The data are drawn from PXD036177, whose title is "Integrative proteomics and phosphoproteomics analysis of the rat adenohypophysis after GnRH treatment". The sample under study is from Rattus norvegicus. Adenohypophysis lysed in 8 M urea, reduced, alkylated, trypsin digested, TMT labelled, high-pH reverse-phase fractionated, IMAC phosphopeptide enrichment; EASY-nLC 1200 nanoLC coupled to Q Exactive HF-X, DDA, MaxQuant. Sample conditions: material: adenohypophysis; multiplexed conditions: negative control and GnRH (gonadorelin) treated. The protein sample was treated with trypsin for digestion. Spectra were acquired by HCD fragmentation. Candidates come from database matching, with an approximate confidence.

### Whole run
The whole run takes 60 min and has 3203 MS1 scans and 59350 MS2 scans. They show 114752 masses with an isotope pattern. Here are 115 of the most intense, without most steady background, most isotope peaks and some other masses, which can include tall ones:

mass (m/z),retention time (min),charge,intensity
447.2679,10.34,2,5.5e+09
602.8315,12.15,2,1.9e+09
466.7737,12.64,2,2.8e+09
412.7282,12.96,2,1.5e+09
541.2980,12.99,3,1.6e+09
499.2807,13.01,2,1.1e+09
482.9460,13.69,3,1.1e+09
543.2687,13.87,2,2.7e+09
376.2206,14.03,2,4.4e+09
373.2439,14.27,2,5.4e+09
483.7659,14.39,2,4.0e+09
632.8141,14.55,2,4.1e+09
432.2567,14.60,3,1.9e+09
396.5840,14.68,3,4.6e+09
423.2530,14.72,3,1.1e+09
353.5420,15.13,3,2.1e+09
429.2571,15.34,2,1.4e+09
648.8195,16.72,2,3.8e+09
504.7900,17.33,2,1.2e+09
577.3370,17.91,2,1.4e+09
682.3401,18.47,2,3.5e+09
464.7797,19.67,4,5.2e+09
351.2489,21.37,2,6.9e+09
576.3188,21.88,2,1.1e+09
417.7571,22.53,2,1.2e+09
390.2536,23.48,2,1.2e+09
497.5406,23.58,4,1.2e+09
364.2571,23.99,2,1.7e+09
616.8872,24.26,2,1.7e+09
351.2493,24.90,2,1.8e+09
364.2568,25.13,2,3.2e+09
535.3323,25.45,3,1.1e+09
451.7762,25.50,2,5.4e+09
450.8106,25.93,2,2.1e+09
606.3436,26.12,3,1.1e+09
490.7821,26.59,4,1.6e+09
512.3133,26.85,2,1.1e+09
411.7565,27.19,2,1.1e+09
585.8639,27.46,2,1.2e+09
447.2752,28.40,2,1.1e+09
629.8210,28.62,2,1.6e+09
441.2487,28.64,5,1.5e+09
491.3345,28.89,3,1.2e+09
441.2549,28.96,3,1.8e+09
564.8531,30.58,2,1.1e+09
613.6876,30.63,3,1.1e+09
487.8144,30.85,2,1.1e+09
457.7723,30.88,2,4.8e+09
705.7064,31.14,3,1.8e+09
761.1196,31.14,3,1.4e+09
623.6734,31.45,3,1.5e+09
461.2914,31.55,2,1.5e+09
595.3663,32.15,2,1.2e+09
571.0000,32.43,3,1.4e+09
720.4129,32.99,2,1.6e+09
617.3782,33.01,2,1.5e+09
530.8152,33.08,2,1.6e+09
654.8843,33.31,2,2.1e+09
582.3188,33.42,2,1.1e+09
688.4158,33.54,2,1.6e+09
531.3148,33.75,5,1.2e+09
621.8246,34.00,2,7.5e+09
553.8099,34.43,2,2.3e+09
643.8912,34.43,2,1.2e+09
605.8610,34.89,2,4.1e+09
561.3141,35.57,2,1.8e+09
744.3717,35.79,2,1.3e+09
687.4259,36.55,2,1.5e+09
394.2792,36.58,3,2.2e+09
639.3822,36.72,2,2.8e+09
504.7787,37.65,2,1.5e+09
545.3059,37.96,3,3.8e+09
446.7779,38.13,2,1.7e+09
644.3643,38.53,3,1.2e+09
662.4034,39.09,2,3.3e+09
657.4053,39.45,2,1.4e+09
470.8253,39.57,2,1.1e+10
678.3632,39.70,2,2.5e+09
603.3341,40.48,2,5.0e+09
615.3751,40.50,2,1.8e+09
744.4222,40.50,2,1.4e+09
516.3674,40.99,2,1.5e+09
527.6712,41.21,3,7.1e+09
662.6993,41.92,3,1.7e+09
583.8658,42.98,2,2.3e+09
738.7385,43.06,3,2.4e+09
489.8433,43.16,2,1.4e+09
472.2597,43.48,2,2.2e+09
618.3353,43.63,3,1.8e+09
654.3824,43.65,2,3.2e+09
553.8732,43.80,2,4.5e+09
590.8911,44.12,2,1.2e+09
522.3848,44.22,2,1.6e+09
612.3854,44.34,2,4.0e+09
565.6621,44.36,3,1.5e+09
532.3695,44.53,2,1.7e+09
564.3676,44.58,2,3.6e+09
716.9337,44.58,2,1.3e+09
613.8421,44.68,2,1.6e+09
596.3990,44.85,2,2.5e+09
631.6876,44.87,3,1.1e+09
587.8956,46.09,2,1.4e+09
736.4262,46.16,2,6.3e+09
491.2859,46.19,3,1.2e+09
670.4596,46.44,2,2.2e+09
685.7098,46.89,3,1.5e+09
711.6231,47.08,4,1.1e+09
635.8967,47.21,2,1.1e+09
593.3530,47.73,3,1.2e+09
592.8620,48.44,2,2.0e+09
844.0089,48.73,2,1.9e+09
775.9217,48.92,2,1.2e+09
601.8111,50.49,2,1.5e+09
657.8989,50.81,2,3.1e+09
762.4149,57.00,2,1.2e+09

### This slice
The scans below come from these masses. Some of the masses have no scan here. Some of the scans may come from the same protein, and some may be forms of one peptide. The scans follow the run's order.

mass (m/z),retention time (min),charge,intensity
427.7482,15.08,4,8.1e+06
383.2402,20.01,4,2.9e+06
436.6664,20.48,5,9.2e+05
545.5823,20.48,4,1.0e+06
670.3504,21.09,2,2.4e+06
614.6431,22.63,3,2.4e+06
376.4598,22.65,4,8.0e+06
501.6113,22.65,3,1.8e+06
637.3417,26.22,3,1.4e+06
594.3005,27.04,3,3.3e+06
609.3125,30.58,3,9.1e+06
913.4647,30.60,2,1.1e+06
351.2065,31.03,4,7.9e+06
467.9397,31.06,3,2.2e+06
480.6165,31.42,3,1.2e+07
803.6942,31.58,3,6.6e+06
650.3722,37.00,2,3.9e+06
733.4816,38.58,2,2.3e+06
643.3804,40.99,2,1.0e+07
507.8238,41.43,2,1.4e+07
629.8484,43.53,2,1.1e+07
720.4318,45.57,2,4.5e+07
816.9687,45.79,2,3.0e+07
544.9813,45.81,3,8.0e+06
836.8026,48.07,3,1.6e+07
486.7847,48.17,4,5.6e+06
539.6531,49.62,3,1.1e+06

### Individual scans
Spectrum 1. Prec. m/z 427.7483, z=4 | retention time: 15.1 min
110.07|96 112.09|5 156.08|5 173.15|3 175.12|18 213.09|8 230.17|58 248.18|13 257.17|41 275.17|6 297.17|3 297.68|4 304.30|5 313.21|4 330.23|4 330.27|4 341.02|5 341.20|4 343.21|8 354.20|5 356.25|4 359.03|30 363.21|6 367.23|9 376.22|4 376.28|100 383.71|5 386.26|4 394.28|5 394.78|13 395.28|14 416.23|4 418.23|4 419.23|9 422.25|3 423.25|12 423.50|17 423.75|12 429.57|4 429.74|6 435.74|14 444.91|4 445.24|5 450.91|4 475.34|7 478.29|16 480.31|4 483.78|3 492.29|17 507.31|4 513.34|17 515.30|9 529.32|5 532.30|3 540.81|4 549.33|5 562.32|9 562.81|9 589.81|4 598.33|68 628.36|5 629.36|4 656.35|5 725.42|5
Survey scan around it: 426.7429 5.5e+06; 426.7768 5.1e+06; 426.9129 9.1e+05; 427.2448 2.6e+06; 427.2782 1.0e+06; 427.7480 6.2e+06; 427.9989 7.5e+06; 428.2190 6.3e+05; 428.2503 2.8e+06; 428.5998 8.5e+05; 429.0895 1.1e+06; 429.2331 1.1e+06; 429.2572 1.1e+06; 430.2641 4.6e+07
Fragment matches:
376.28	y1
513.34	y2
257.17	y2^2+
628.36	y3
725.42	y4
363.21	y4^2+
275.17	b2^2+
435.74	b5^2+
492.29	b6^2+
540.81	b7^2+
598.33	b8^2+
444.91	b9^3+
354.20	y4-H2O^2+
532.30	b2-NH3
629.36	b3-NH3
383.71	b4-NH3^2+
483.78	b6-NH3^2+
589.81	b8-NH3^2+
423.25	prec-H2O^4+
423.50	prec-NH3^4+
213.09	internal PD
110.07	immonium H
112.09	immonium R-NH3
230.17	tag ion
423.75	prec-NH3^4+ M+1
445.24	b9^3+ M+1
Suggested sequence: (tmt)-YRPHSLPDHK(tmt)
Match probability: 99%
Protein: Tissue alpha-L-fucosidase (Fuca1, P17164)

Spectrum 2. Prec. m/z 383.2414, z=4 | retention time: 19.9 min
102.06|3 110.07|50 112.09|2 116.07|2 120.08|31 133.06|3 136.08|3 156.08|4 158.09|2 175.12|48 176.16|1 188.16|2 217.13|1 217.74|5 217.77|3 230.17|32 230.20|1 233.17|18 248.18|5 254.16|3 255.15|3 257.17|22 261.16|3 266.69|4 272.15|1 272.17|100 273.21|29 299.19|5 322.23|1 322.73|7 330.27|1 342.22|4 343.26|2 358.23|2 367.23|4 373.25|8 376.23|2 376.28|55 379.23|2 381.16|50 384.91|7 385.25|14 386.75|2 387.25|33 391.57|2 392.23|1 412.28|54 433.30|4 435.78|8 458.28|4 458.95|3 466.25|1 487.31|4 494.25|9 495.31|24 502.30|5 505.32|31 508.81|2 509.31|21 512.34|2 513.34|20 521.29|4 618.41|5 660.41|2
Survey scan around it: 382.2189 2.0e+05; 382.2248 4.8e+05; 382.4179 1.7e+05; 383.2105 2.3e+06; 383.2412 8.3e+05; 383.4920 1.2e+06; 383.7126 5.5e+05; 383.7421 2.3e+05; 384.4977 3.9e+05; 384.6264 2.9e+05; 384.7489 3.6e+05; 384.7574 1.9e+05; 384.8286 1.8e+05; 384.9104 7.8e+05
Fragment matches:
376.28	y1
513.34	y2
257.17	y2^2+
660.41	y3
379.23	y4^2+
322.73	b2^2+
387.25	b3^2+
435.78	b4^2+
509.31	b5^2+
102.06	immonium E
110.07	immonium H
120.08	immonium F
230.17	tag ion
Suggested sequence: (tmt)-GK(tmt)EPFHK(tmt)
Match probability: 98%
Protein: Homeobox protein cut-like 1 (Cux1, P53565)

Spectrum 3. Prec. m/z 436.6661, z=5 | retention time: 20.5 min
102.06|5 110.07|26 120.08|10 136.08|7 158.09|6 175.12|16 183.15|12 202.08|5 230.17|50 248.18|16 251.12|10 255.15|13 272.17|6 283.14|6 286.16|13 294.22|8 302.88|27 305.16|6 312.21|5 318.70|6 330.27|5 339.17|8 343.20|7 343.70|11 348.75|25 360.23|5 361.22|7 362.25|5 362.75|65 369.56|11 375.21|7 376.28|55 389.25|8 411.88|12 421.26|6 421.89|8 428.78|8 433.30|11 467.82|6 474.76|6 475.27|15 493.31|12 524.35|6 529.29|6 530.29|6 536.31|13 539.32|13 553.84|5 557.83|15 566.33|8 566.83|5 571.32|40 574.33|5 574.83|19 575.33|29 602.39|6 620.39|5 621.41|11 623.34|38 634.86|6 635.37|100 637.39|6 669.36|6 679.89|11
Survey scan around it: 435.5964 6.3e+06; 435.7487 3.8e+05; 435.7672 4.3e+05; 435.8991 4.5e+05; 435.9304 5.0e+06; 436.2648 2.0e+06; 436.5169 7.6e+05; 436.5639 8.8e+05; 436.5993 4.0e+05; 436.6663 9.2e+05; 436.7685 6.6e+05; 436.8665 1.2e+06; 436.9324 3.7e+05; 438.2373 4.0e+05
Fragment matches:
175.12	y1
272.17	y2
428.78	y5^2+
493.31	y6^2+
557.83	y7^2+
623.34	y8^2+
679.89	y9^2+
294.22	b1^2+
362.75	b2^2+
467.82	b4^2+
312.21	b4^3+
158.09	y1-NH3
255.15	y2-NH3
102.06	immonium E
110.07	immonium H
230.17	tag ion
Suggested sequence: (tmt)-K(tmt)HPLMEEQVK(tmt)PR
Match probability: 99%
Protein: Semaphorin 4C (Sema4c, A0A096MJS2)

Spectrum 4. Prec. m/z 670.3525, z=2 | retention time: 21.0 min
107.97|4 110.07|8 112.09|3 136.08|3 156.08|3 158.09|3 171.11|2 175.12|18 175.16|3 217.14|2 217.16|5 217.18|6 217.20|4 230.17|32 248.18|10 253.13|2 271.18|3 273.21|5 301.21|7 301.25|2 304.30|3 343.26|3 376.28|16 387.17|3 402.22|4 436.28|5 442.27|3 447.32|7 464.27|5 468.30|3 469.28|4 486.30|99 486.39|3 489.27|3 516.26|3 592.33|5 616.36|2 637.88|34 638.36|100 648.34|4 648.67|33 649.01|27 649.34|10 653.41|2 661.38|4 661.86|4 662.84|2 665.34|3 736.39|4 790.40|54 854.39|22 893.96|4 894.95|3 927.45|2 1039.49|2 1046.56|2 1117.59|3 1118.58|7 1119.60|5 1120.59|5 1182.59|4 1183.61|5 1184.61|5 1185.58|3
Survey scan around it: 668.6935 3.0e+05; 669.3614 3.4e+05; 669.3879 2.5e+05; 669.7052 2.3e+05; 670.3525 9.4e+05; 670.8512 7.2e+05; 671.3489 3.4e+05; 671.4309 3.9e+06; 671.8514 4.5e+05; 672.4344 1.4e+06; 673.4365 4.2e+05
Fragment matches:
175.12	y1
486.30	y4
1039.49	y8
301.21	b1
464.27	b2
592.33	b3
854.39	b5
158.09	y1-NH3
271.18	y2-NH3
468.30	y4-H2O
469.28	y4-NH3
790.40	b5-CH4SO
273.21	a1
436.28	a2
112.09	immonium R-NH3
136.08	immonium Y
230.17	tag ion
Suggested sequence: (tmt)-AYQM(ox)DPTLR
Match probability: 90%
Protein: Activating signal cointegrator 1 complex subunit 3 (Ascc3, F1LPQ2)

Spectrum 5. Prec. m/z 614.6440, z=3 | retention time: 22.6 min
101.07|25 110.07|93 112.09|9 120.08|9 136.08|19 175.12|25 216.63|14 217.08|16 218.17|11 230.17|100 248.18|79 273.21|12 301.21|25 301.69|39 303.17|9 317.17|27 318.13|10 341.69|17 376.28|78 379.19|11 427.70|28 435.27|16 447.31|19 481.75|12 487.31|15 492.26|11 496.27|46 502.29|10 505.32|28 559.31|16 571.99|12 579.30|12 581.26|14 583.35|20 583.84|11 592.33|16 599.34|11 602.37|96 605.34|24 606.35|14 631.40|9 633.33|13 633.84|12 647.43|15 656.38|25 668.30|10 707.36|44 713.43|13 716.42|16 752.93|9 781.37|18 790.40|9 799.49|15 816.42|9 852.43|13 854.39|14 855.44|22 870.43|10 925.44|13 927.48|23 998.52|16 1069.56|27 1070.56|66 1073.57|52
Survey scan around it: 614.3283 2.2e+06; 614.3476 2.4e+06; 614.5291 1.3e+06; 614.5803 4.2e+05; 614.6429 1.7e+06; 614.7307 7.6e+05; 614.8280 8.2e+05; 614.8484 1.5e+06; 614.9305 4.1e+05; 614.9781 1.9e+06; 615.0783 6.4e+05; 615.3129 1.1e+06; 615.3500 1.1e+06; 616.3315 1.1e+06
Fragment matches:
376.28	y1
505.32	y2
602.37	y3
301.69	y3^2+
716.42	y4
492.26	b2
579.30	b3
707.36	b4
487.31	y2-H2O
790.40	b5-CH4SO
101.07	immonium Q
120.08	immonium F
230.17	tag ion
Suggested sequence: (tmt)-DFSQM(ox)ASNNPEK(tmt)
Match probability: 99%
Protein: Arf-GAP with coiled-coil, ANK repeat and PH domain-containing protein 2 (Acap2, Q5FVC7)

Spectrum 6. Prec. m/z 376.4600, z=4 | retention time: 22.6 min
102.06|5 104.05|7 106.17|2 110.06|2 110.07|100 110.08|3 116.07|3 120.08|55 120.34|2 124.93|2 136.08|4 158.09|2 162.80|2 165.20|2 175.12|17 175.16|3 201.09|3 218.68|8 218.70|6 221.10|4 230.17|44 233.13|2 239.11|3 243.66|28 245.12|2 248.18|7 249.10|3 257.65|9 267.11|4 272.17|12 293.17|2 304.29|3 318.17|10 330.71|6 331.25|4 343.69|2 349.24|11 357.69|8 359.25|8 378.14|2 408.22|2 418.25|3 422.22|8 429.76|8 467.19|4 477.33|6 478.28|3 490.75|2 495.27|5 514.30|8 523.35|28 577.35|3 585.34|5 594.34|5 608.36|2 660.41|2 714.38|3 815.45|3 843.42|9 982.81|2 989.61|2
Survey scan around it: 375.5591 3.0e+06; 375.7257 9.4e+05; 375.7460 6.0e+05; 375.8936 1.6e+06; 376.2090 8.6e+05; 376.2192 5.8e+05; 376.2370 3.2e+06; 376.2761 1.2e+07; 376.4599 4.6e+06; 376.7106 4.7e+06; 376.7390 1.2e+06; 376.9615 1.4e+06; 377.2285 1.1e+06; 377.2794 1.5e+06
Fragment matches:
523.35	y2
660.41	y3
330.71	y3^2+
495.27	y6^2+
514.30	b2
257.65	b2^2+
585.34	b3
293.17	b3^2+
714.38	b4
357.69	b4^2+
843.42	b5
422.22	b5^2+
490.75	b6^2+
359.25	y1-NH3
349.24	a1
201.09	internal AE
239.11	internal EH-CO
249.10	internal EH-H2O
267.11	internal EH
467.19	internal HAEE
102.06	immonium E
110.07	immonium H
120.08	immonium F
230.17	tag ion
Suggested sequence: (tmt)-FHAEEHFK(tmt)
Match probability: 98%
Protein: Zinc finger ZZ-type and EF-hand domain containing 1 (Zzef1, D3ZG78)

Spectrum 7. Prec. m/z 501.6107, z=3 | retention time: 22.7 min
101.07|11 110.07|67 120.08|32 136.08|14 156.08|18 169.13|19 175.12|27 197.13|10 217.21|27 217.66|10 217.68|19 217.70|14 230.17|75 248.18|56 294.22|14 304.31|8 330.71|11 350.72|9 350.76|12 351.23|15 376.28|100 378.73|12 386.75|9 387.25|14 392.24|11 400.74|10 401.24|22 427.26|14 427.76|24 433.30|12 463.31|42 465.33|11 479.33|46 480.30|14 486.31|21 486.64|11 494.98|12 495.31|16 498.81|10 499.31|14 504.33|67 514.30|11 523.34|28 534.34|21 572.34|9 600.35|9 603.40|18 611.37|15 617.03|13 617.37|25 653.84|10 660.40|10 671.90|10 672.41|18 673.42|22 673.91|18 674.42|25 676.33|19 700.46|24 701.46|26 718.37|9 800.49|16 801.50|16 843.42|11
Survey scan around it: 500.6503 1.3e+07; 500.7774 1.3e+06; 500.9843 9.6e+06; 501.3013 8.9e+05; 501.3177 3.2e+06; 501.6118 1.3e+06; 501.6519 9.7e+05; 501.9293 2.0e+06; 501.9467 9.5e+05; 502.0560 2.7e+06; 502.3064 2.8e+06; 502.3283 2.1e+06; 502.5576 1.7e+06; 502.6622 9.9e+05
The same neutral mass as scan 6, at another charge and at about the same time. The peaks in common include scan 6's b2, b5, y2, y3 and y3^2+.
Fragment matches:
376.28	y1
523.34	y2
660.40	y3
330.71	y3^2+
514.30	b2
843.42	b5
110.07	immonium H
120.08	immonium F
230.17	tag ion
Suggested sequence: (tmt)-FHAEEHFK(tmt)
Match probability: 85%
Protein: Zinc finger ZZ-type and EF-hand domain containing 1 (Zzef1, D3ZG78)

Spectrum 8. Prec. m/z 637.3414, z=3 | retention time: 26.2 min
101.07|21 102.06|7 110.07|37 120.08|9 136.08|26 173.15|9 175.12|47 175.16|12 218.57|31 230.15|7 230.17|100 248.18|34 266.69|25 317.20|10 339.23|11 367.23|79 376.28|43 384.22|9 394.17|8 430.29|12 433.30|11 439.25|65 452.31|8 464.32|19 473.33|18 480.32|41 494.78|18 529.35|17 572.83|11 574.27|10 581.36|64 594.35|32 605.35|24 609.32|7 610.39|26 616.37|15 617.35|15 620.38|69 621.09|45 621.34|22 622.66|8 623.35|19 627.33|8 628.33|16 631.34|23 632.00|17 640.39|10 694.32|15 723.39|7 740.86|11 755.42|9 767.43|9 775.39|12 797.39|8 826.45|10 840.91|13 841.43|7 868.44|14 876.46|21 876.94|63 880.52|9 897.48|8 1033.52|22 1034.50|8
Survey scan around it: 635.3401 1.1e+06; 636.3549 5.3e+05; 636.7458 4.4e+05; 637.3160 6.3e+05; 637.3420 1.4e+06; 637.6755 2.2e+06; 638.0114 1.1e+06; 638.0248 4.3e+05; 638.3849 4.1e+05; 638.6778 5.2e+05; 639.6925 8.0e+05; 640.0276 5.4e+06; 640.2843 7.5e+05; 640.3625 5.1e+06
Fragment matches:
175.12	y1
266.69	y2^2+
439.25	y5^2+
740.86	y11^2+
797.39	y12^2+
317.20	b1
430.29	b2
529.35	b3
616.37	b4
1033.52	b8
868.44	b12^2+
631.34	prec-H2O^3+
102.06	immonium E
230.17	tag ion
Suggested sequence: (tmt)-SLVSMGNDSEEK(tmt)R
Match probability: 98%
Protein: Zinc finger ZZ-type and EF-hand domain containing 1 (Zzef1, D3ZG78)

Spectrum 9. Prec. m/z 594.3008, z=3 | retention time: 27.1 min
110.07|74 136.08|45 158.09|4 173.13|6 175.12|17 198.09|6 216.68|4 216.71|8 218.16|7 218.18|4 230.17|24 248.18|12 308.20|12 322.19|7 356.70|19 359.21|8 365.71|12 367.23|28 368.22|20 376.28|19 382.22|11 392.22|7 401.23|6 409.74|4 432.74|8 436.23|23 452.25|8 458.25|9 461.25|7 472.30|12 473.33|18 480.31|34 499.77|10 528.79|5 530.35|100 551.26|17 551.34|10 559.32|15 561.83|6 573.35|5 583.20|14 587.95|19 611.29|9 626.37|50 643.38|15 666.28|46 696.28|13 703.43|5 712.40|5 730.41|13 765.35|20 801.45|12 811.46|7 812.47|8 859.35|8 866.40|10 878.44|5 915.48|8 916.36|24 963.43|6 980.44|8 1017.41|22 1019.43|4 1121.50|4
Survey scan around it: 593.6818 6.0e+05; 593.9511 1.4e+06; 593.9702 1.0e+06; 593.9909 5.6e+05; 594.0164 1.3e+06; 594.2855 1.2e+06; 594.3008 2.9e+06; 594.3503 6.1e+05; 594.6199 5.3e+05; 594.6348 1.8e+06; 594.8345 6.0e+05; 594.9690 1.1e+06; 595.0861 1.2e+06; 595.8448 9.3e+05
Fragment matches:
175.12	y1
436.23	y3
551.26	y4
666.28	y5
765.35	y6
866.40	y7
980.44	y8
367.23	b1
480.31	b2
643.38	b3
322.19	b3^2+
730.41	b4
365.71	b4^2+
801.45	b5
401.23	b5^2+
915.48	b6
458.25	b6^2+
158.09	y1-NH3
1121.50	y10-NH3
712.40	b4-H2O
356.70	b4-H2O^2+
392.22	b5-H2O^2+
499.77	b7-H2O^2+
110.07	immonium H
136.08	immonium Y
230.17	tag ion
Suggested sequence: (tmt)-HLYSANTVDDFNR
Match probability: 99%
Protein: A-type potassium channel modulatory protein DPP6 (Dpp6, P46101)

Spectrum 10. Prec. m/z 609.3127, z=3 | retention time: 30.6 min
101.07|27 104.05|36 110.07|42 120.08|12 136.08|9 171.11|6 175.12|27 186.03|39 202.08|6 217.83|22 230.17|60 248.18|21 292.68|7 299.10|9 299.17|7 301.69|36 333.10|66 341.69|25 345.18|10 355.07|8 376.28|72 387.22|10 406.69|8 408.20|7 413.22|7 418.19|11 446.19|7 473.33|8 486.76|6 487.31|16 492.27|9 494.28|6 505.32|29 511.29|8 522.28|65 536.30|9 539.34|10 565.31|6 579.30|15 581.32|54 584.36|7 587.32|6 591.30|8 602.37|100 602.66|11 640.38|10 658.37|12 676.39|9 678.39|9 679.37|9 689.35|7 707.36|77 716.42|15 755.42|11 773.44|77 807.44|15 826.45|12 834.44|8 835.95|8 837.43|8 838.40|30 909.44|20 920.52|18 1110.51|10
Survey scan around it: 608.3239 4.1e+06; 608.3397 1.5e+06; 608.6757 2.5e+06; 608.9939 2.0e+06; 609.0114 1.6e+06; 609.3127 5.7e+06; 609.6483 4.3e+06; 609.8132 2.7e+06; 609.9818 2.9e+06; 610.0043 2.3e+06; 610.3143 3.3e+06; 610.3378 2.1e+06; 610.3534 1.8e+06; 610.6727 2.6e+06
Relative to scan 5, the neutral mass is about 15.99 Da lighter. Recurring here: that scan's b2, b3, b4, y1, y2, y3, y3^2+ and y4.
Fragment matches:
376.28	y1
505.32	y2
602.37	y3
301.69	y3^2+
716.42	y4
492.27	b2
579.30	b3
707.36	b4
838.40	b5
909.44	b6
1110.51	b8
584.36	y3-H2O
292.68	y3-H2O^2+
689.35	b4-H2O
679.37	a4
101.07	immonium Q
104.05	immonium M
120.08	immonium F
230.17	tag ion
Suggested sequence: (tmt)-DFSQMASNNPEK(tmt)
Match probability: 99%
Protein: Arf-GAP with coiled-coil, ANK repeat and PH domain-containing protein 2 (Acap2, Q5FVC7)

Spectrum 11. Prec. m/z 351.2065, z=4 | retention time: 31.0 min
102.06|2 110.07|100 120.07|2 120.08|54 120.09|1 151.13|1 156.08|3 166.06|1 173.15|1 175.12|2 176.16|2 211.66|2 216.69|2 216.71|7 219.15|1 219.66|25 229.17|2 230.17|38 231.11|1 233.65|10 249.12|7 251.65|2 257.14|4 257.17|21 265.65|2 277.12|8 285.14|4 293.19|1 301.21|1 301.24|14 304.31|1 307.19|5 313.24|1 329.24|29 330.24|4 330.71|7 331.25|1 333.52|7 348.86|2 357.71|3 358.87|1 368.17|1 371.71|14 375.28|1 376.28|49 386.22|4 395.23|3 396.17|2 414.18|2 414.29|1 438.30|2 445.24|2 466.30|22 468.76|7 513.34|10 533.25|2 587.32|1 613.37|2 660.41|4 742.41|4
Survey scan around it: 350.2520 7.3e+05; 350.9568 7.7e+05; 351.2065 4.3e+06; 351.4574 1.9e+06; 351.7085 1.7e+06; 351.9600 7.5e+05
Fragment matches:
376.28	y1
513.34	y2
257.17	y2^2+
660.41	y3
330.71	y3^2+
395.23	y4^2+
468.76	y5^2+
329.24	b1
466.30	b2
233.65	b2^2+
613.37	b3
307.19	b3^2+
742.41	b4
371.71	b4^2+
445.24	b5^2+
386.22	y4-H2O^2+
301.24	a1
438.30	a2
249.12	internal FE-CO
257.14	internal HF-CO
277.12	internal FE
285.14	internal HF
396.17	internal HFE-H2O
414.18	internal HFE
102.06	immonium E
110.07	immonium H
120.08	immonium F
230.17	tag ion
Suggested sequence: (tmt)-VHFEFHK(tmt)
Match probability: 99%
Protein: Activating signal cointegrator 1 complex subunit 3 (Ascc3, F1LPQ2)

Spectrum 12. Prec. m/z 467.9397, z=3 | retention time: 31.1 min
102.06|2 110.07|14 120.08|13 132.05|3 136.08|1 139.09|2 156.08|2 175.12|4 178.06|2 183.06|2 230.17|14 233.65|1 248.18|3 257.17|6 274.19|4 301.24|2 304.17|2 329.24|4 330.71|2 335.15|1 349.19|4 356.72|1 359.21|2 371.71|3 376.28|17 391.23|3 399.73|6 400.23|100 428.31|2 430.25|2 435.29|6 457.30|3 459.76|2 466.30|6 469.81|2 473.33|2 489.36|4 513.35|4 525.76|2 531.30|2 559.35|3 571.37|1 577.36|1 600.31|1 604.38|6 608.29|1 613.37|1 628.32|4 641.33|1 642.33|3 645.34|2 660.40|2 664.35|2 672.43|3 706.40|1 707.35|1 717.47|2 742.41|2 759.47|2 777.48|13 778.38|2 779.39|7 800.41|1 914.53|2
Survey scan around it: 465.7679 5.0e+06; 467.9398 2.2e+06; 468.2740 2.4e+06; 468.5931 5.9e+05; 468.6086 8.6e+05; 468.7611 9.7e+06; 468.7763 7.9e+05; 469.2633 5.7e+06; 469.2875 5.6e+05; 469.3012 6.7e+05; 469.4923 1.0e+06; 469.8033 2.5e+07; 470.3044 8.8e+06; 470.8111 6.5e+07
The same neutral mass as scan 11, in a different charge state and at about the same time. Recurring here: that scan's b2^2+, b3, b4, b4^2+, y1, y2^2+, y3 and y3^2+.
Fragment matches:
376.28	y1
257.17	y2^2+
660.40	y3
330.71	y3^2+
329.24	b1
466.30	b2
233.65	b2^2+
613.37	b3
742.41	b4
371.71	b4^2+
459.76	y5-H2O^2+
301.24	a1
102.06	immonium E
110.07	immonium H
120.08	immonium F
230.17	tag ion
Suggested sequence: (tmt)-VHFEFHK(tmt)
Match probability: 99%
Protein: Activating signal cointegrator 1 complex subunit 3 (Ascc3, F1LPQ2)

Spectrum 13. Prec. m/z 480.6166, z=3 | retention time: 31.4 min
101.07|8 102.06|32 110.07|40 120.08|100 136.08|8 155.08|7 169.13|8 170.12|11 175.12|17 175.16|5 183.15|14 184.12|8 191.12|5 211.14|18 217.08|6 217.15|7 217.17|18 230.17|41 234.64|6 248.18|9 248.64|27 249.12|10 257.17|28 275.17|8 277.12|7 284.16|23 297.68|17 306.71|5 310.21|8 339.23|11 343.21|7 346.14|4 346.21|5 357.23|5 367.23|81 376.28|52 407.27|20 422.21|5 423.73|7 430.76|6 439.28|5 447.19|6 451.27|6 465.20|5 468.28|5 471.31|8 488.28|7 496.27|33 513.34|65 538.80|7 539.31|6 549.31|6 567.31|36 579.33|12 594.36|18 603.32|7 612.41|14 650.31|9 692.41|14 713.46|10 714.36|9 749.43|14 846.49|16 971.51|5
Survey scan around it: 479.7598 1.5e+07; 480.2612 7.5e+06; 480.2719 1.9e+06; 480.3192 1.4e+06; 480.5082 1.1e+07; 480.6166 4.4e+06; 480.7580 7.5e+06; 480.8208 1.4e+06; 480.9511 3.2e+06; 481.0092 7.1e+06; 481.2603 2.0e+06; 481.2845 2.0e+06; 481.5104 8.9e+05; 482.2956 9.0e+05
Fragment matches:
175.12	y1
451.27	y3
692.41	y5
749.43	y6
846.49	y7
367.23	b1
184.12	b1^2+
594.36	b3
297.68	b3^2+
346.21	b4^2+
339.23	a1
101.07	immonium Q
110.07	immonium H
136.08	immonium Y
230.17	tag ion
Suggested sequence: (tmt)-HLNPGLQLYR
Match probability: 99%
Protein: Arf-GAP with coiled-coil, ANK repeat and PH domain-containing protein 2 (Acap2, Q5FVC7)

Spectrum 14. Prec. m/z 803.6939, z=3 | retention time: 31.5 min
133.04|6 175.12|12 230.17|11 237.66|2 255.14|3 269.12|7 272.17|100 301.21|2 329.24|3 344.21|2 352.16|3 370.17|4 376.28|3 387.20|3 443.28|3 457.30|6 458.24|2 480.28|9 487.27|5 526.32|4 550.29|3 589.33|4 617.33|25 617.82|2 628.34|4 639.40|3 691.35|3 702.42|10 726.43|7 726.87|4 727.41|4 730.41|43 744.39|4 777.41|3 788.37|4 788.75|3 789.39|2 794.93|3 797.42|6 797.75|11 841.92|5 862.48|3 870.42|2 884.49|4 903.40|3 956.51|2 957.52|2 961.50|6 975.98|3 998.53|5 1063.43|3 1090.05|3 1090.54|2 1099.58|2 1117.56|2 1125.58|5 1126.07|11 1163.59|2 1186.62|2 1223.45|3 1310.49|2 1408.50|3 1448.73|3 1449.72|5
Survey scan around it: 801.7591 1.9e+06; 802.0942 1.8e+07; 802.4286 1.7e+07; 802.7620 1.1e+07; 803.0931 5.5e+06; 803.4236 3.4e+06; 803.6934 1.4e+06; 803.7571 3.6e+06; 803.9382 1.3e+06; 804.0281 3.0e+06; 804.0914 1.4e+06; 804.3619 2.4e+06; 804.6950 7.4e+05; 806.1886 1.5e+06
Fragment matches:
175.12	y1
272.17	y2
387.20	y3
458.24	y4
628.34	y6
788.37	y7
903.40	y8
1063.43	y9
1223.45	y10
1310.49	y11
329.24	b1
457.30	b2
617.33	b3
730.41	b4
884.49	b6
998.53	b7
1099.58	b8
255.14	y2-NH3
370.17	y3-NH3
589.33	a3
702.42	a4
269.12	internal PGN
133.04	immonium C(cam)
230.17	tag ion
Suggested sequence: (tmt)-VQC(cam)IPGNTSC(cam)C(cam)DC(cam)GLADPR
Match probability: 99%
Protein: Arf-GAP with coiled-coil, ANK repeat and PH domain-containing protein 2 (Acap2, Q5FVC7)

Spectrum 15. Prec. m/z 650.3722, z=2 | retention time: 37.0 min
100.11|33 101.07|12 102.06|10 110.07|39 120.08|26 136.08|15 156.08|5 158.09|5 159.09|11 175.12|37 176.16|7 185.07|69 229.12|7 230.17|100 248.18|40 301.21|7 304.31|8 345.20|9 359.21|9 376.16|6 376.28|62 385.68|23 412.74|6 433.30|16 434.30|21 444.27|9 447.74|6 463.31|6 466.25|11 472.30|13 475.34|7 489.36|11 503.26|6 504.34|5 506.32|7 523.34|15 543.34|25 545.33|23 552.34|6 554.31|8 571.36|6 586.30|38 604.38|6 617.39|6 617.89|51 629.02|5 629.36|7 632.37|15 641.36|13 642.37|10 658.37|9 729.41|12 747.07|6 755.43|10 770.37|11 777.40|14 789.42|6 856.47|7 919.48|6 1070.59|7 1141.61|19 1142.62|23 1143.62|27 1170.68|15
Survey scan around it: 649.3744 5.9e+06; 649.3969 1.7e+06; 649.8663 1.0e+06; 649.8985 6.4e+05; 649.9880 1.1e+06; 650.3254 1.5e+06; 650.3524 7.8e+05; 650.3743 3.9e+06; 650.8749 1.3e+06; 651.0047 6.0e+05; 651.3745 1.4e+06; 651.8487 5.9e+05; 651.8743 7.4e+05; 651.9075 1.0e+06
Fragment matches:
175.12	y1
642.37	y5
658.37	b4
729.41	b5
158.09	y1-NH3
554.31	y4-NH3
641.36	prec-H2O^2+
159.09	immonium W
230.17	tag ion
Suggested sequence: (tmt)-SLNNAPLWR
Match probability: 90%
Protein: Zinc finger ZZ-type and EF-hand domain containing 1 (Zzef1, D3ZG78)

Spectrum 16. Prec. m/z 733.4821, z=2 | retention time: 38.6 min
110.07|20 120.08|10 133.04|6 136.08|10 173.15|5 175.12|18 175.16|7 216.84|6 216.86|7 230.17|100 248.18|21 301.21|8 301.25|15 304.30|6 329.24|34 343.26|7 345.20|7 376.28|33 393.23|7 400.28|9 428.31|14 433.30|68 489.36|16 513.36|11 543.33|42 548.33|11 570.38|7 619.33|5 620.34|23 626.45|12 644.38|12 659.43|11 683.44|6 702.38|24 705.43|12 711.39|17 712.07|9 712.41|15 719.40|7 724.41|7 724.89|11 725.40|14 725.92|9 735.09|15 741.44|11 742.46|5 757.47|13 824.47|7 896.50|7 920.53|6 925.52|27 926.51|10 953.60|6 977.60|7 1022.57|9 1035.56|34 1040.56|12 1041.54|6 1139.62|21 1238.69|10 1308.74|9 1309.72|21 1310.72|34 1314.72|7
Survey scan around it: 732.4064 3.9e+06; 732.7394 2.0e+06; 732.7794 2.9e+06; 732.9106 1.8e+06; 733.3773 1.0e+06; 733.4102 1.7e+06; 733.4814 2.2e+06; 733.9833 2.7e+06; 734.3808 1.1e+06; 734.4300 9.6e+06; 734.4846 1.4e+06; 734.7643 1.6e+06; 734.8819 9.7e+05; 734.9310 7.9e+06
Fragment matches:
376.28	y1
489.36	y2
741.44	y4
953.60	y6
301.21	b1
400.28	b2
513.36	b3
626.45	b4
977.60	b7
110.07	immonium H
230.17	tag ion
Suggested sequence: (tmt)-AVILVHDIK(tmt)
Match probability: 90%
Protein: Activating signal cointegrator 1 complex subunit 3 (Ascc3, F1LPQ2)

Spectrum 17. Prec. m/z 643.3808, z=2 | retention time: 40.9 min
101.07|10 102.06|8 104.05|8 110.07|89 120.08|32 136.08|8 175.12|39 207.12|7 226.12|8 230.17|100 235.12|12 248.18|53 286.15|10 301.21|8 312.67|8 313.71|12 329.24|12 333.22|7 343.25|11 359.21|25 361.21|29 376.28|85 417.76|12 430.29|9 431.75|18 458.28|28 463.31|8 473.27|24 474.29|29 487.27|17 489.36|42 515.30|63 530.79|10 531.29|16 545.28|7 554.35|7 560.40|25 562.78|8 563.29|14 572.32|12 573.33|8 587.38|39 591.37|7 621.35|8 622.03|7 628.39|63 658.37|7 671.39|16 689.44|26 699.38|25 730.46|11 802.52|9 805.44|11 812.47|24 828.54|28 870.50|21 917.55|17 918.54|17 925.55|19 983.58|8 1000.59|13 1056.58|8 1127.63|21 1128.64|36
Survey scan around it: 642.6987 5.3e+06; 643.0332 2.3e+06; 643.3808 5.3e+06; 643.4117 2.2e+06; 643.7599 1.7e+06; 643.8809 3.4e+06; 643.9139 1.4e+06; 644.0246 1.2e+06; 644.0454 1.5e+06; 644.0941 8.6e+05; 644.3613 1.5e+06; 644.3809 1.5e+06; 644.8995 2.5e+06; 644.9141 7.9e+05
Fragment matches:
175.12	y1
699.38	y6
812.47	y7
925.55	y8
361.21	b1
474.29	b2
587.38	b3
870.50	b6
983.58	b7
286.15	y2-NH3
333.22	a1
101.07	immonium Q
102.06	immonium E
104.05	immonium M
230.17	tag ion
Suggested sequence: (tmt)-MILPEGIQR
Match probability: 99%
Protein: Activating signal cointegrator 1 complex subunit 3 (Ascc3, F1LPQ2)
Probably mixed in: (tmt)-AVDIPHM(ox)DIEALK(tmt), charge 3, m/z 642.70; its peaks: y1 376.28, y2 489.36, b3 515.30, y3 560.40, b4 628.39, y4 689.44, y5 802.52, y6 917.55

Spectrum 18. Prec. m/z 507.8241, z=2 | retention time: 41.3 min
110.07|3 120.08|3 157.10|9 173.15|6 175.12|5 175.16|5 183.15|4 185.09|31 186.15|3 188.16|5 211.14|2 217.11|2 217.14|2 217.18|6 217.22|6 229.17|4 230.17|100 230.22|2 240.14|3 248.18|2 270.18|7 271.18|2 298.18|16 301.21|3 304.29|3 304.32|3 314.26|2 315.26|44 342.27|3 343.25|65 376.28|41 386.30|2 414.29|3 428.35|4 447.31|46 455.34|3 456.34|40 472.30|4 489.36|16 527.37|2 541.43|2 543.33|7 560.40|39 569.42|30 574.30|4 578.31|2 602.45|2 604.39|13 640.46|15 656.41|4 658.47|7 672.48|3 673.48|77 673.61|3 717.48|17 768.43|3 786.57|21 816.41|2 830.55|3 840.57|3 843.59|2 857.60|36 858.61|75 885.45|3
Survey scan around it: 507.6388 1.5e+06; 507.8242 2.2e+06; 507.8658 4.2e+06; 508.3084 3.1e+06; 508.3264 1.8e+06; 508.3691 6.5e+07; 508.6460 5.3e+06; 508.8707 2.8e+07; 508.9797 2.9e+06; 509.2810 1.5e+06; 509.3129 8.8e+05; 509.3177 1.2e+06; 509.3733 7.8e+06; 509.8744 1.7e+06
Fragment matches:
376.28	y1
604.39	y3
717.48	y4
830.55	y5
185.09	b2
298.18	b3
157.10	a2
270.18	a3
230.17	tag ion
Suggested sequence: (ac)-AALLVEK(tmt)
Match probability: 35%
Close rivals: (ac)-AAILVEK(tmt) - 15%
Protein: Lamin B2 (Lmnb2, A0A8I6A308), if the peptide is right

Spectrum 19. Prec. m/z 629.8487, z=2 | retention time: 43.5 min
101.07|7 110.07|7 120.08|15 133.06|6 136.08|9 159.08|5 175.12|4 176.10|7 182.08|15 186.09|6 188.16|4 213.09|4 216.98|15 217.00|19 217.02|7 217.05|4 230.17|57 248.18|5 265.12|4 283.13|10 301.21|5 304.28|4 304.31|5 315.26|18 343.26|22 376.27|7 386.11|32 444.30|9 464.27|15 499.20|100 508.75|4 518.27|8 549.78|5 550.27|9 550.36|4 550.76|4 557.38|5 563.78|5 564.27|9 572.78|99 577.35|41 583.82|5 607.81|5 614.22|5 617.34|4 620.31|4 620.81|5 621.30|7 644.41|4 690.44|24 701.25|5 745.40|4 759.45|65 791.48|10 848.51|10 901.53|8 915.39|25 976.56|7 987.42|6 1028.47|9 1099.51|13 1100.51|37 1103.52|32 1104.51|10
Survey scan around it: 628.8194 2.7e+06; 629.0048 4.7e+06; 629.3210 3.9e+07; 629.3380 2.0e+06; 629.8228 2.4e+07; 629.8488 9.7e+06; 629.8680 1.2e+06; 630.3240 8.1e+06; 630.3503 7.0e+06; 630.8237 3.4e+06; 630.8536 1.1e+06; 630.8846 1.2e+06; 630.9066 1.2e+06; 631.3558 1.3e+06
Fragment matches:
182.08	y1
283.13	y2
301.21	b1
464.27	b2
577.35	b3
690.44	b4
791.48	b5
848.51	b6
976.56	b7
265.12	y2-H2O
101.07	immonium Q
136.08	immonium Y
230.17	tag ion
Suggested sequence: (tmt)-AYIITGQTY
Match probability: 99%
Protein: Adenylosuccinate lyase (Adsl, A6HSY1)

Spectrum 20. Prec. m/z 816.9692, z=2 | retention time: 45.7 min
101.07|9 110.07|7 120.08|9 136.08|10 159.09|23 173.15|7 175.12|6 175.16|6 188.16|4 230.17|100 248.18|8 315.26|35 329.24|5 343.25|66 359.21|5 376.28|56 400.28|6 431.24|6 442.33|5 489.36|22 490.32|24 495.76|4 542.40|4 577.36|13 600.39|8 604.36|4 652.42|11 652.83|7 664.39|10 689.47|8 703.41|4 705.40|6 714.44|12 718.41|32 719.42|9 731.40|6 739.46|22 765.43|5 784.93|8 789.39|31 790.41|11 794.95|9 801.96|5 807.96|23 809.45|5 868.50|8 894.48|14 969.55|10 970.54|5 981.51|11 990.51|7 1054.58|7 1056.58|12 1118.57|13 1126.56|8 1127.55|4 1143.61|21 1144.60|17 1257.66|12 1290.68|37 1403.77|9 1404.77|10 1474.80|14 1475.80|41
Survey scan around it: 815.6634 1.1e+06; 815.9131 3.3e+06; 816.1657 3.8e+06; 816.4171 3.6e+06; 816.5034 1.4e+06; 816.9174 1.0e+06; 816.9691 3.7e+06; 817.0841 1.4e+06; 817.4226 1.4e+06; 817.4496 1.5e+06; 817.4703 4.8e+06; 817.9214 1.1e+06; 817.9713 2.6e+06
Fragment matches:
376.28	y1
489.36	y2
652.42	y3
739.46	y4
868.50	y5
969.55	y6
1056.58	y7
1143.61	y8
1290.68	y9
343.25	b1
490.32	b2
577.36	b3
664.39	b4
765.43	b5
894.48	b6
981.51	b7
1257.66	b9
1126.56	b8-H2O
315.26	a1
807.96	prec-H2O^2+
120.08	immonium F
136.08	immonium Y
230.17	tag ion
Suggested sequence: (tmt)-IFSSTESYLK(tmt)
Match probability: 99%
Protein: Nuclear cap-binding protein subunit 1 (Ncbp1, Q56A27)

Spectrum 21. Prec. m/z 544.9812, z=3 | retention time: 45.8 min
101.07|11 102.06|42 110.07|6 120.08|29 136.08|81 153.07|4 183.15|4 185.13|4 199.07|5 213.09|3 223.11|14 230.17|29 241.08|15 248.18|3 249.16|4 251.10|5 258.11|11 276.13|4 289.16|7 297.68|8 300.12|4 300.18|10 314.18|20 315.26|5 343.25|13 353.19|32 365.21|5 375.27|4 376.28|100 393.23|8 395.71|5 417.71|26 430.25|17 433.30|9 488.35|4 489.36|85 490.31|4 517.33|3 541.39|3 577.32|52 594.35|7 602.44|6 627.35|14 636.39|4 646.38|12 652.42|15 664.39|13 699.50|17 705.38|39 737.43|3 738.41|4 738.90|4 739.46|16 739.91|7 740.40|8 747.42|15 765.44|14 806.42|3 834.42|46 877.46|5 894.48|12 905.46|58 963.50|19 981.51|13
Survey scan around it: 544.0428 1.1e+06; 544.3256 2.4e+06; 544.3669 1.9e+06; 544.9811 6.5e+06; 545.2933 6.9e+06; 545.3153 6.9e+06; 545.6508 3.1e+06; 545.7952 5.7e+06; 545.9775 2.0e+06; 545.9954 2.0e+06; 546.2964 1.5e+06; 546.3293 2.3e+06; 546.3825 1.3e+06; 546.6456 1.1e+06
The same neutral mass as scan 20, in a different charge state and at about the same time. Shared peaks include scan 20's b4, b5, b6, b7, y1, y2, y3 and y4.
Fragment matches:
376.28	y1
489.36	y2
652.42	y3
739.46	y4
343.25	b1
664.39	b4
765.44	b5
894.48	b6
981.51	b7
646.38	b4-H2O
747.42	b5-H2O
963.50	b7-H2O
315.26	a1
223.11	internal SY-CO
251.10	internal SY
102.06	immonium E
120.08	immonium F
136.08	immonium Y
230.17	tag ion
Suggested sequence: (tmt)-IFSSTESYLK(tmt)
Match probability: 99%
Protein: Nuclear cap-binding protein subunit 1 (Ncbp1, Q56A27)

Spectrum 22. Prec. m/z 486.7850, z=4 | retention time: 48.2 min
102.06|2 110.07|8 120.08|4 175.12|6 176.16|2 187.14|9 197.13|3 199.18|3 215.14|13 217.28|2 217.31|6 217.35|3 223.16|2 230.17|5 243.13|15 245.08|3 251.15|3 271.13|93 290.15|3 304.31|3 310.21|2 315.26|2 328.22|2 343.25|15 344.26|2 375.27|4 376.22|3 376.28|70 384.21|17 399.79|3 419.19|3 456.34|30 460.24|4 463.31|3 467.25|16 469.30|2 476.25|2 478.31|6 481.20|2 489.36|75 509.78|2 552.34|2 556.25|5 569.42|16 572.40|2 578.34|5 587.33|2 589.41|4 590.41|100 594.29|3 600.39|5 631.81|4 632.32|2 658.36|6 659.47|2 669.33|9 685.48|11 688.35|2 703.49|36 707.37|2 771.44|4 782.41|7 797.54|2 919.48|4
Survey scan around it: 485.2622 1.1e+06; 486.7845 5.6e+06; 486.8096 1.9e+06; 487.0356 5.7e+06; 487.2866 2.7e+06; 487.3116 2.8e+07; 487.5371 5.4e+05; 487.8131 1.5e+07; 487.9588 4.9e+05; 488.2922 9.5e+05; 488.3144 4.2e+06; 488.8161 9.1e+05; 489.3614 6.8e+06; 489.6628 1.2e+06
Fragment matches:
175.12	y1
290.15	y2
419.19	y3
556.25	y4
669.33	y5
782.41	y6
919.48	y7
460.24	y7^2+
509.78	y8^2+
631.81	y10^2+
688.35	y11^2+
343.25	b1
456.34	b2
569.42	b3
797.54	b5
315.26	a1
102.06	immonium E
110.07	immonium H
230.17	tag ion
Suggested sequence: (tmt)-LLILDEVHLLHEDR
Match probability: 99%
Protein: Activating signal cointegrator 1 complex subunit 3 (Ascc3, F1LPQ2)

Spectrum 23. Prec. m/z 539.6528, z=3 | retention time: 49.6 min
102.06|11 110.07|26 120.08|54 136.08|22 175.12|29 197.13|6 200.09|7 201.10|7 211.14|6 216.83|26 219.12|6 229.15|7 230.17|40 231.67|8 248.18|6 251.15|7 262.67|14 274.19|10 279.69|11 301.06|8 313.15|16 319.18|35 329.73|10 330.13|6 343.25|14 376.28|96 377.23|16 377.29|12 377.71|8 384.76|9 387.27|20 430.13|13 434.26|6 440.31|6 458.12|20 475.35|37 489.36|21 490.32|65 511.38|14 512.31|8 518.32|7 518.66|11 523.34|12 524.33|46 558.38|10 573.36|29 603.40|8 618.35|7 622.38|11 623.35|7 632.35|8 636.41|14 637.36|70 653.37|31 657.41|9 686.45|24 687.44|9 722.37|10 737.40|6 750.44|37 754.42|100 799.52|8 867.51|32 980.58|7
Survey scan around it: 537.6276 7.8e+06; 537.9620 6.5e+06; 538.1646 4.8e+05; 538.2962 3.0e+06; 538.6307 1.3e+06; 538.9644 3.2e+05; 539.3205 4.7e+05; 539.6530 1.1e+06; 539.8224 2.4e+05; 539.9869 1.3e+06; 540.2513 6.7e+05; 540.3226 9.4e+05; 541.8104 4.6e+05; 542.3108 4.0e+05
Fragment matches:
175.12	y1
274.19	y2
387.27	y3
524.33	y4
262.67	y4^2+
653.37	y5
754.42	y6
377.71	y6^2+
867.51	y7
434.26	y7^2+
980.58	y8
377.23	b1
490.32	b2
637.36	b3
750.44	b4
737.40	y6-NH3
573.36	b3-CH4SO
686.45	b4-CH4SO
799.52	b5-CH4SO
518.32	prec-CH4SO^3+
251.15	internal HL
102.06	immonium E
110.07	immonium H
120.08	immonium F
230.17	tag ion
518.66	prec-CH4SO^3+ M+1
Suggested sequence: (tmt)-FIM(ox)ILTEHLVR
Match probability: 99%
Protein: Nuclear cap-binding protein subunit 1 (Ncbp1, Q56A27)

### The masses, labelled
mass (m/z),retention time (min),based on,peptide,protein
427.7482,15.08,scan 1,(tmt)-YRPHSLPDHK(tmt),Fuca1
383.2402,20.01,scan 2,(tmt)-GK(tmt)EPFHK(tmt),Cux1
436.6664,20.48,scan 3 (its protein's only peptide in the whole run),(tmt)-K(tmt)HPLMEEQVK(tmt)PR,Sema4c (rests on one peptide)
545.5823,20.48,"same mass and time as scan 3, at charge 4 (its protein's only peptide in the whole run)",(tmt)-K(tmt)HPLMEEQVK(tmt)PR,Sema4c (rests on one peptide)
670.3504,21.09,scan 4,(tmt)-AYQM(ox)DPTLR,Ascc3
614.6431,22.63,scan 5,(tmt)-DFSQM(ox)ASNNPEK(tmt),Acap2
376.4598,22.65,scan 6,(tmt)-FHAEEHFK(tmt),Zzef1
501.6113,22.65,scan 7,(tmt)-FHAEEHFK(tmt),Zzef1
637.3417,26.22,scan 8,(tmt)-SLVSMGNDSEEK(tmt)R,Zzef1
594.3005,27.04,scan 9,(tmt)-HLYSANTVDDFNR,Dpp6
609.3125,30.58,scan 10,(tmt)-DFSQMASNNPEK(tmt),Acap2
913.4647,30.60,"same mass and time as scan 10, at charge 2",(tmt)-DFSQMASNNPEK(tmt),Acap2
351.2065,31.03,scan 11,(tmt)-VHFEFHK(tmt),Ascc3
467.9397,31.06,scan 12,(tmt)-VHFEFHK(tmt),Ascc3
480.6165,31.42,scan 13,(tmt)-HLNPGLQLYR,Acap2
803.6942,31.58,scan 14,(tmt)-VQC(cam)IPGNTSC(cam)C(cam)DC(cam)GLADPR,Acap2
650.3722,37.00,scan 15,(tmt)-SLNNAPLWR,Zzef1
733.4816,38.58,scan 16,(tmt)-AVILVHDIK(tmt),Ascc3
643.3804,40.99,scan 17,(tmt)-MILPEGIQR,Ascc3
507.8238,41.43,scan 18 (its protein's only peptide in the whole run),(ac)-AALLVEK(tmt) (only a guess),"Lmnb2, if the peptide is right (rests on one peptide)"
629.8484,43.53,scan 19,(tmt)-AYIITGQTY,Adsl
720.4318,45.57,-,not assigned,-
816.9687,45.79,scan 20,(tmt)-IFSSTESYLK(tmt),Ncbp1
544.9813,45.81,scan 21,(tmt)-IFSSTESYLK(tmt),Ncbp1
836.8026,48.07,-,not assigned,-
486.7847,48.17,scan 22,(tmt)-LLILDEVHLLHEDR,Ascc3
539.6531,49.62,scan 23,(tmt)-FIM(ox)ILTEHLVR,Ncbp1

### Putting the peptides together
- Scans 4, 11, 12, 16, 17 and 22: 5 peptides of Activating signal cointegrator 1 complex subunit 3 (Ascc3, F1LPQ2). These scans cover residues 425-433, 608-621, 940-948, 1701-1709 and 2089-2095 of its 2197 residues.
- Scans 5, 10, 13 and 14: 3 peptides of Arf-GAP with coiled-coil, ANK repeat and PH domain-containing protein 2 (Acap2, Q5FVC7). These scans cover residues 405-423, 595-604 and 748-759 of its 770 residues.
- Scans 6, 7, 8 and 15: 3 peptides of Zinc finger ZZ-type and EF-hand domain containing 1 (Zzef1, D3ZG78). These scans cover residues 611-618, 1392-1404 and 2215-2223 of its 2965 residues.
- Scans 20, 21 and 23: 2 peptides of Nuclear cap-binding protein subunit 1 (Ncbp1, Q56A27). These scans cover residues 195-204 and 717-727 of its 790 residues.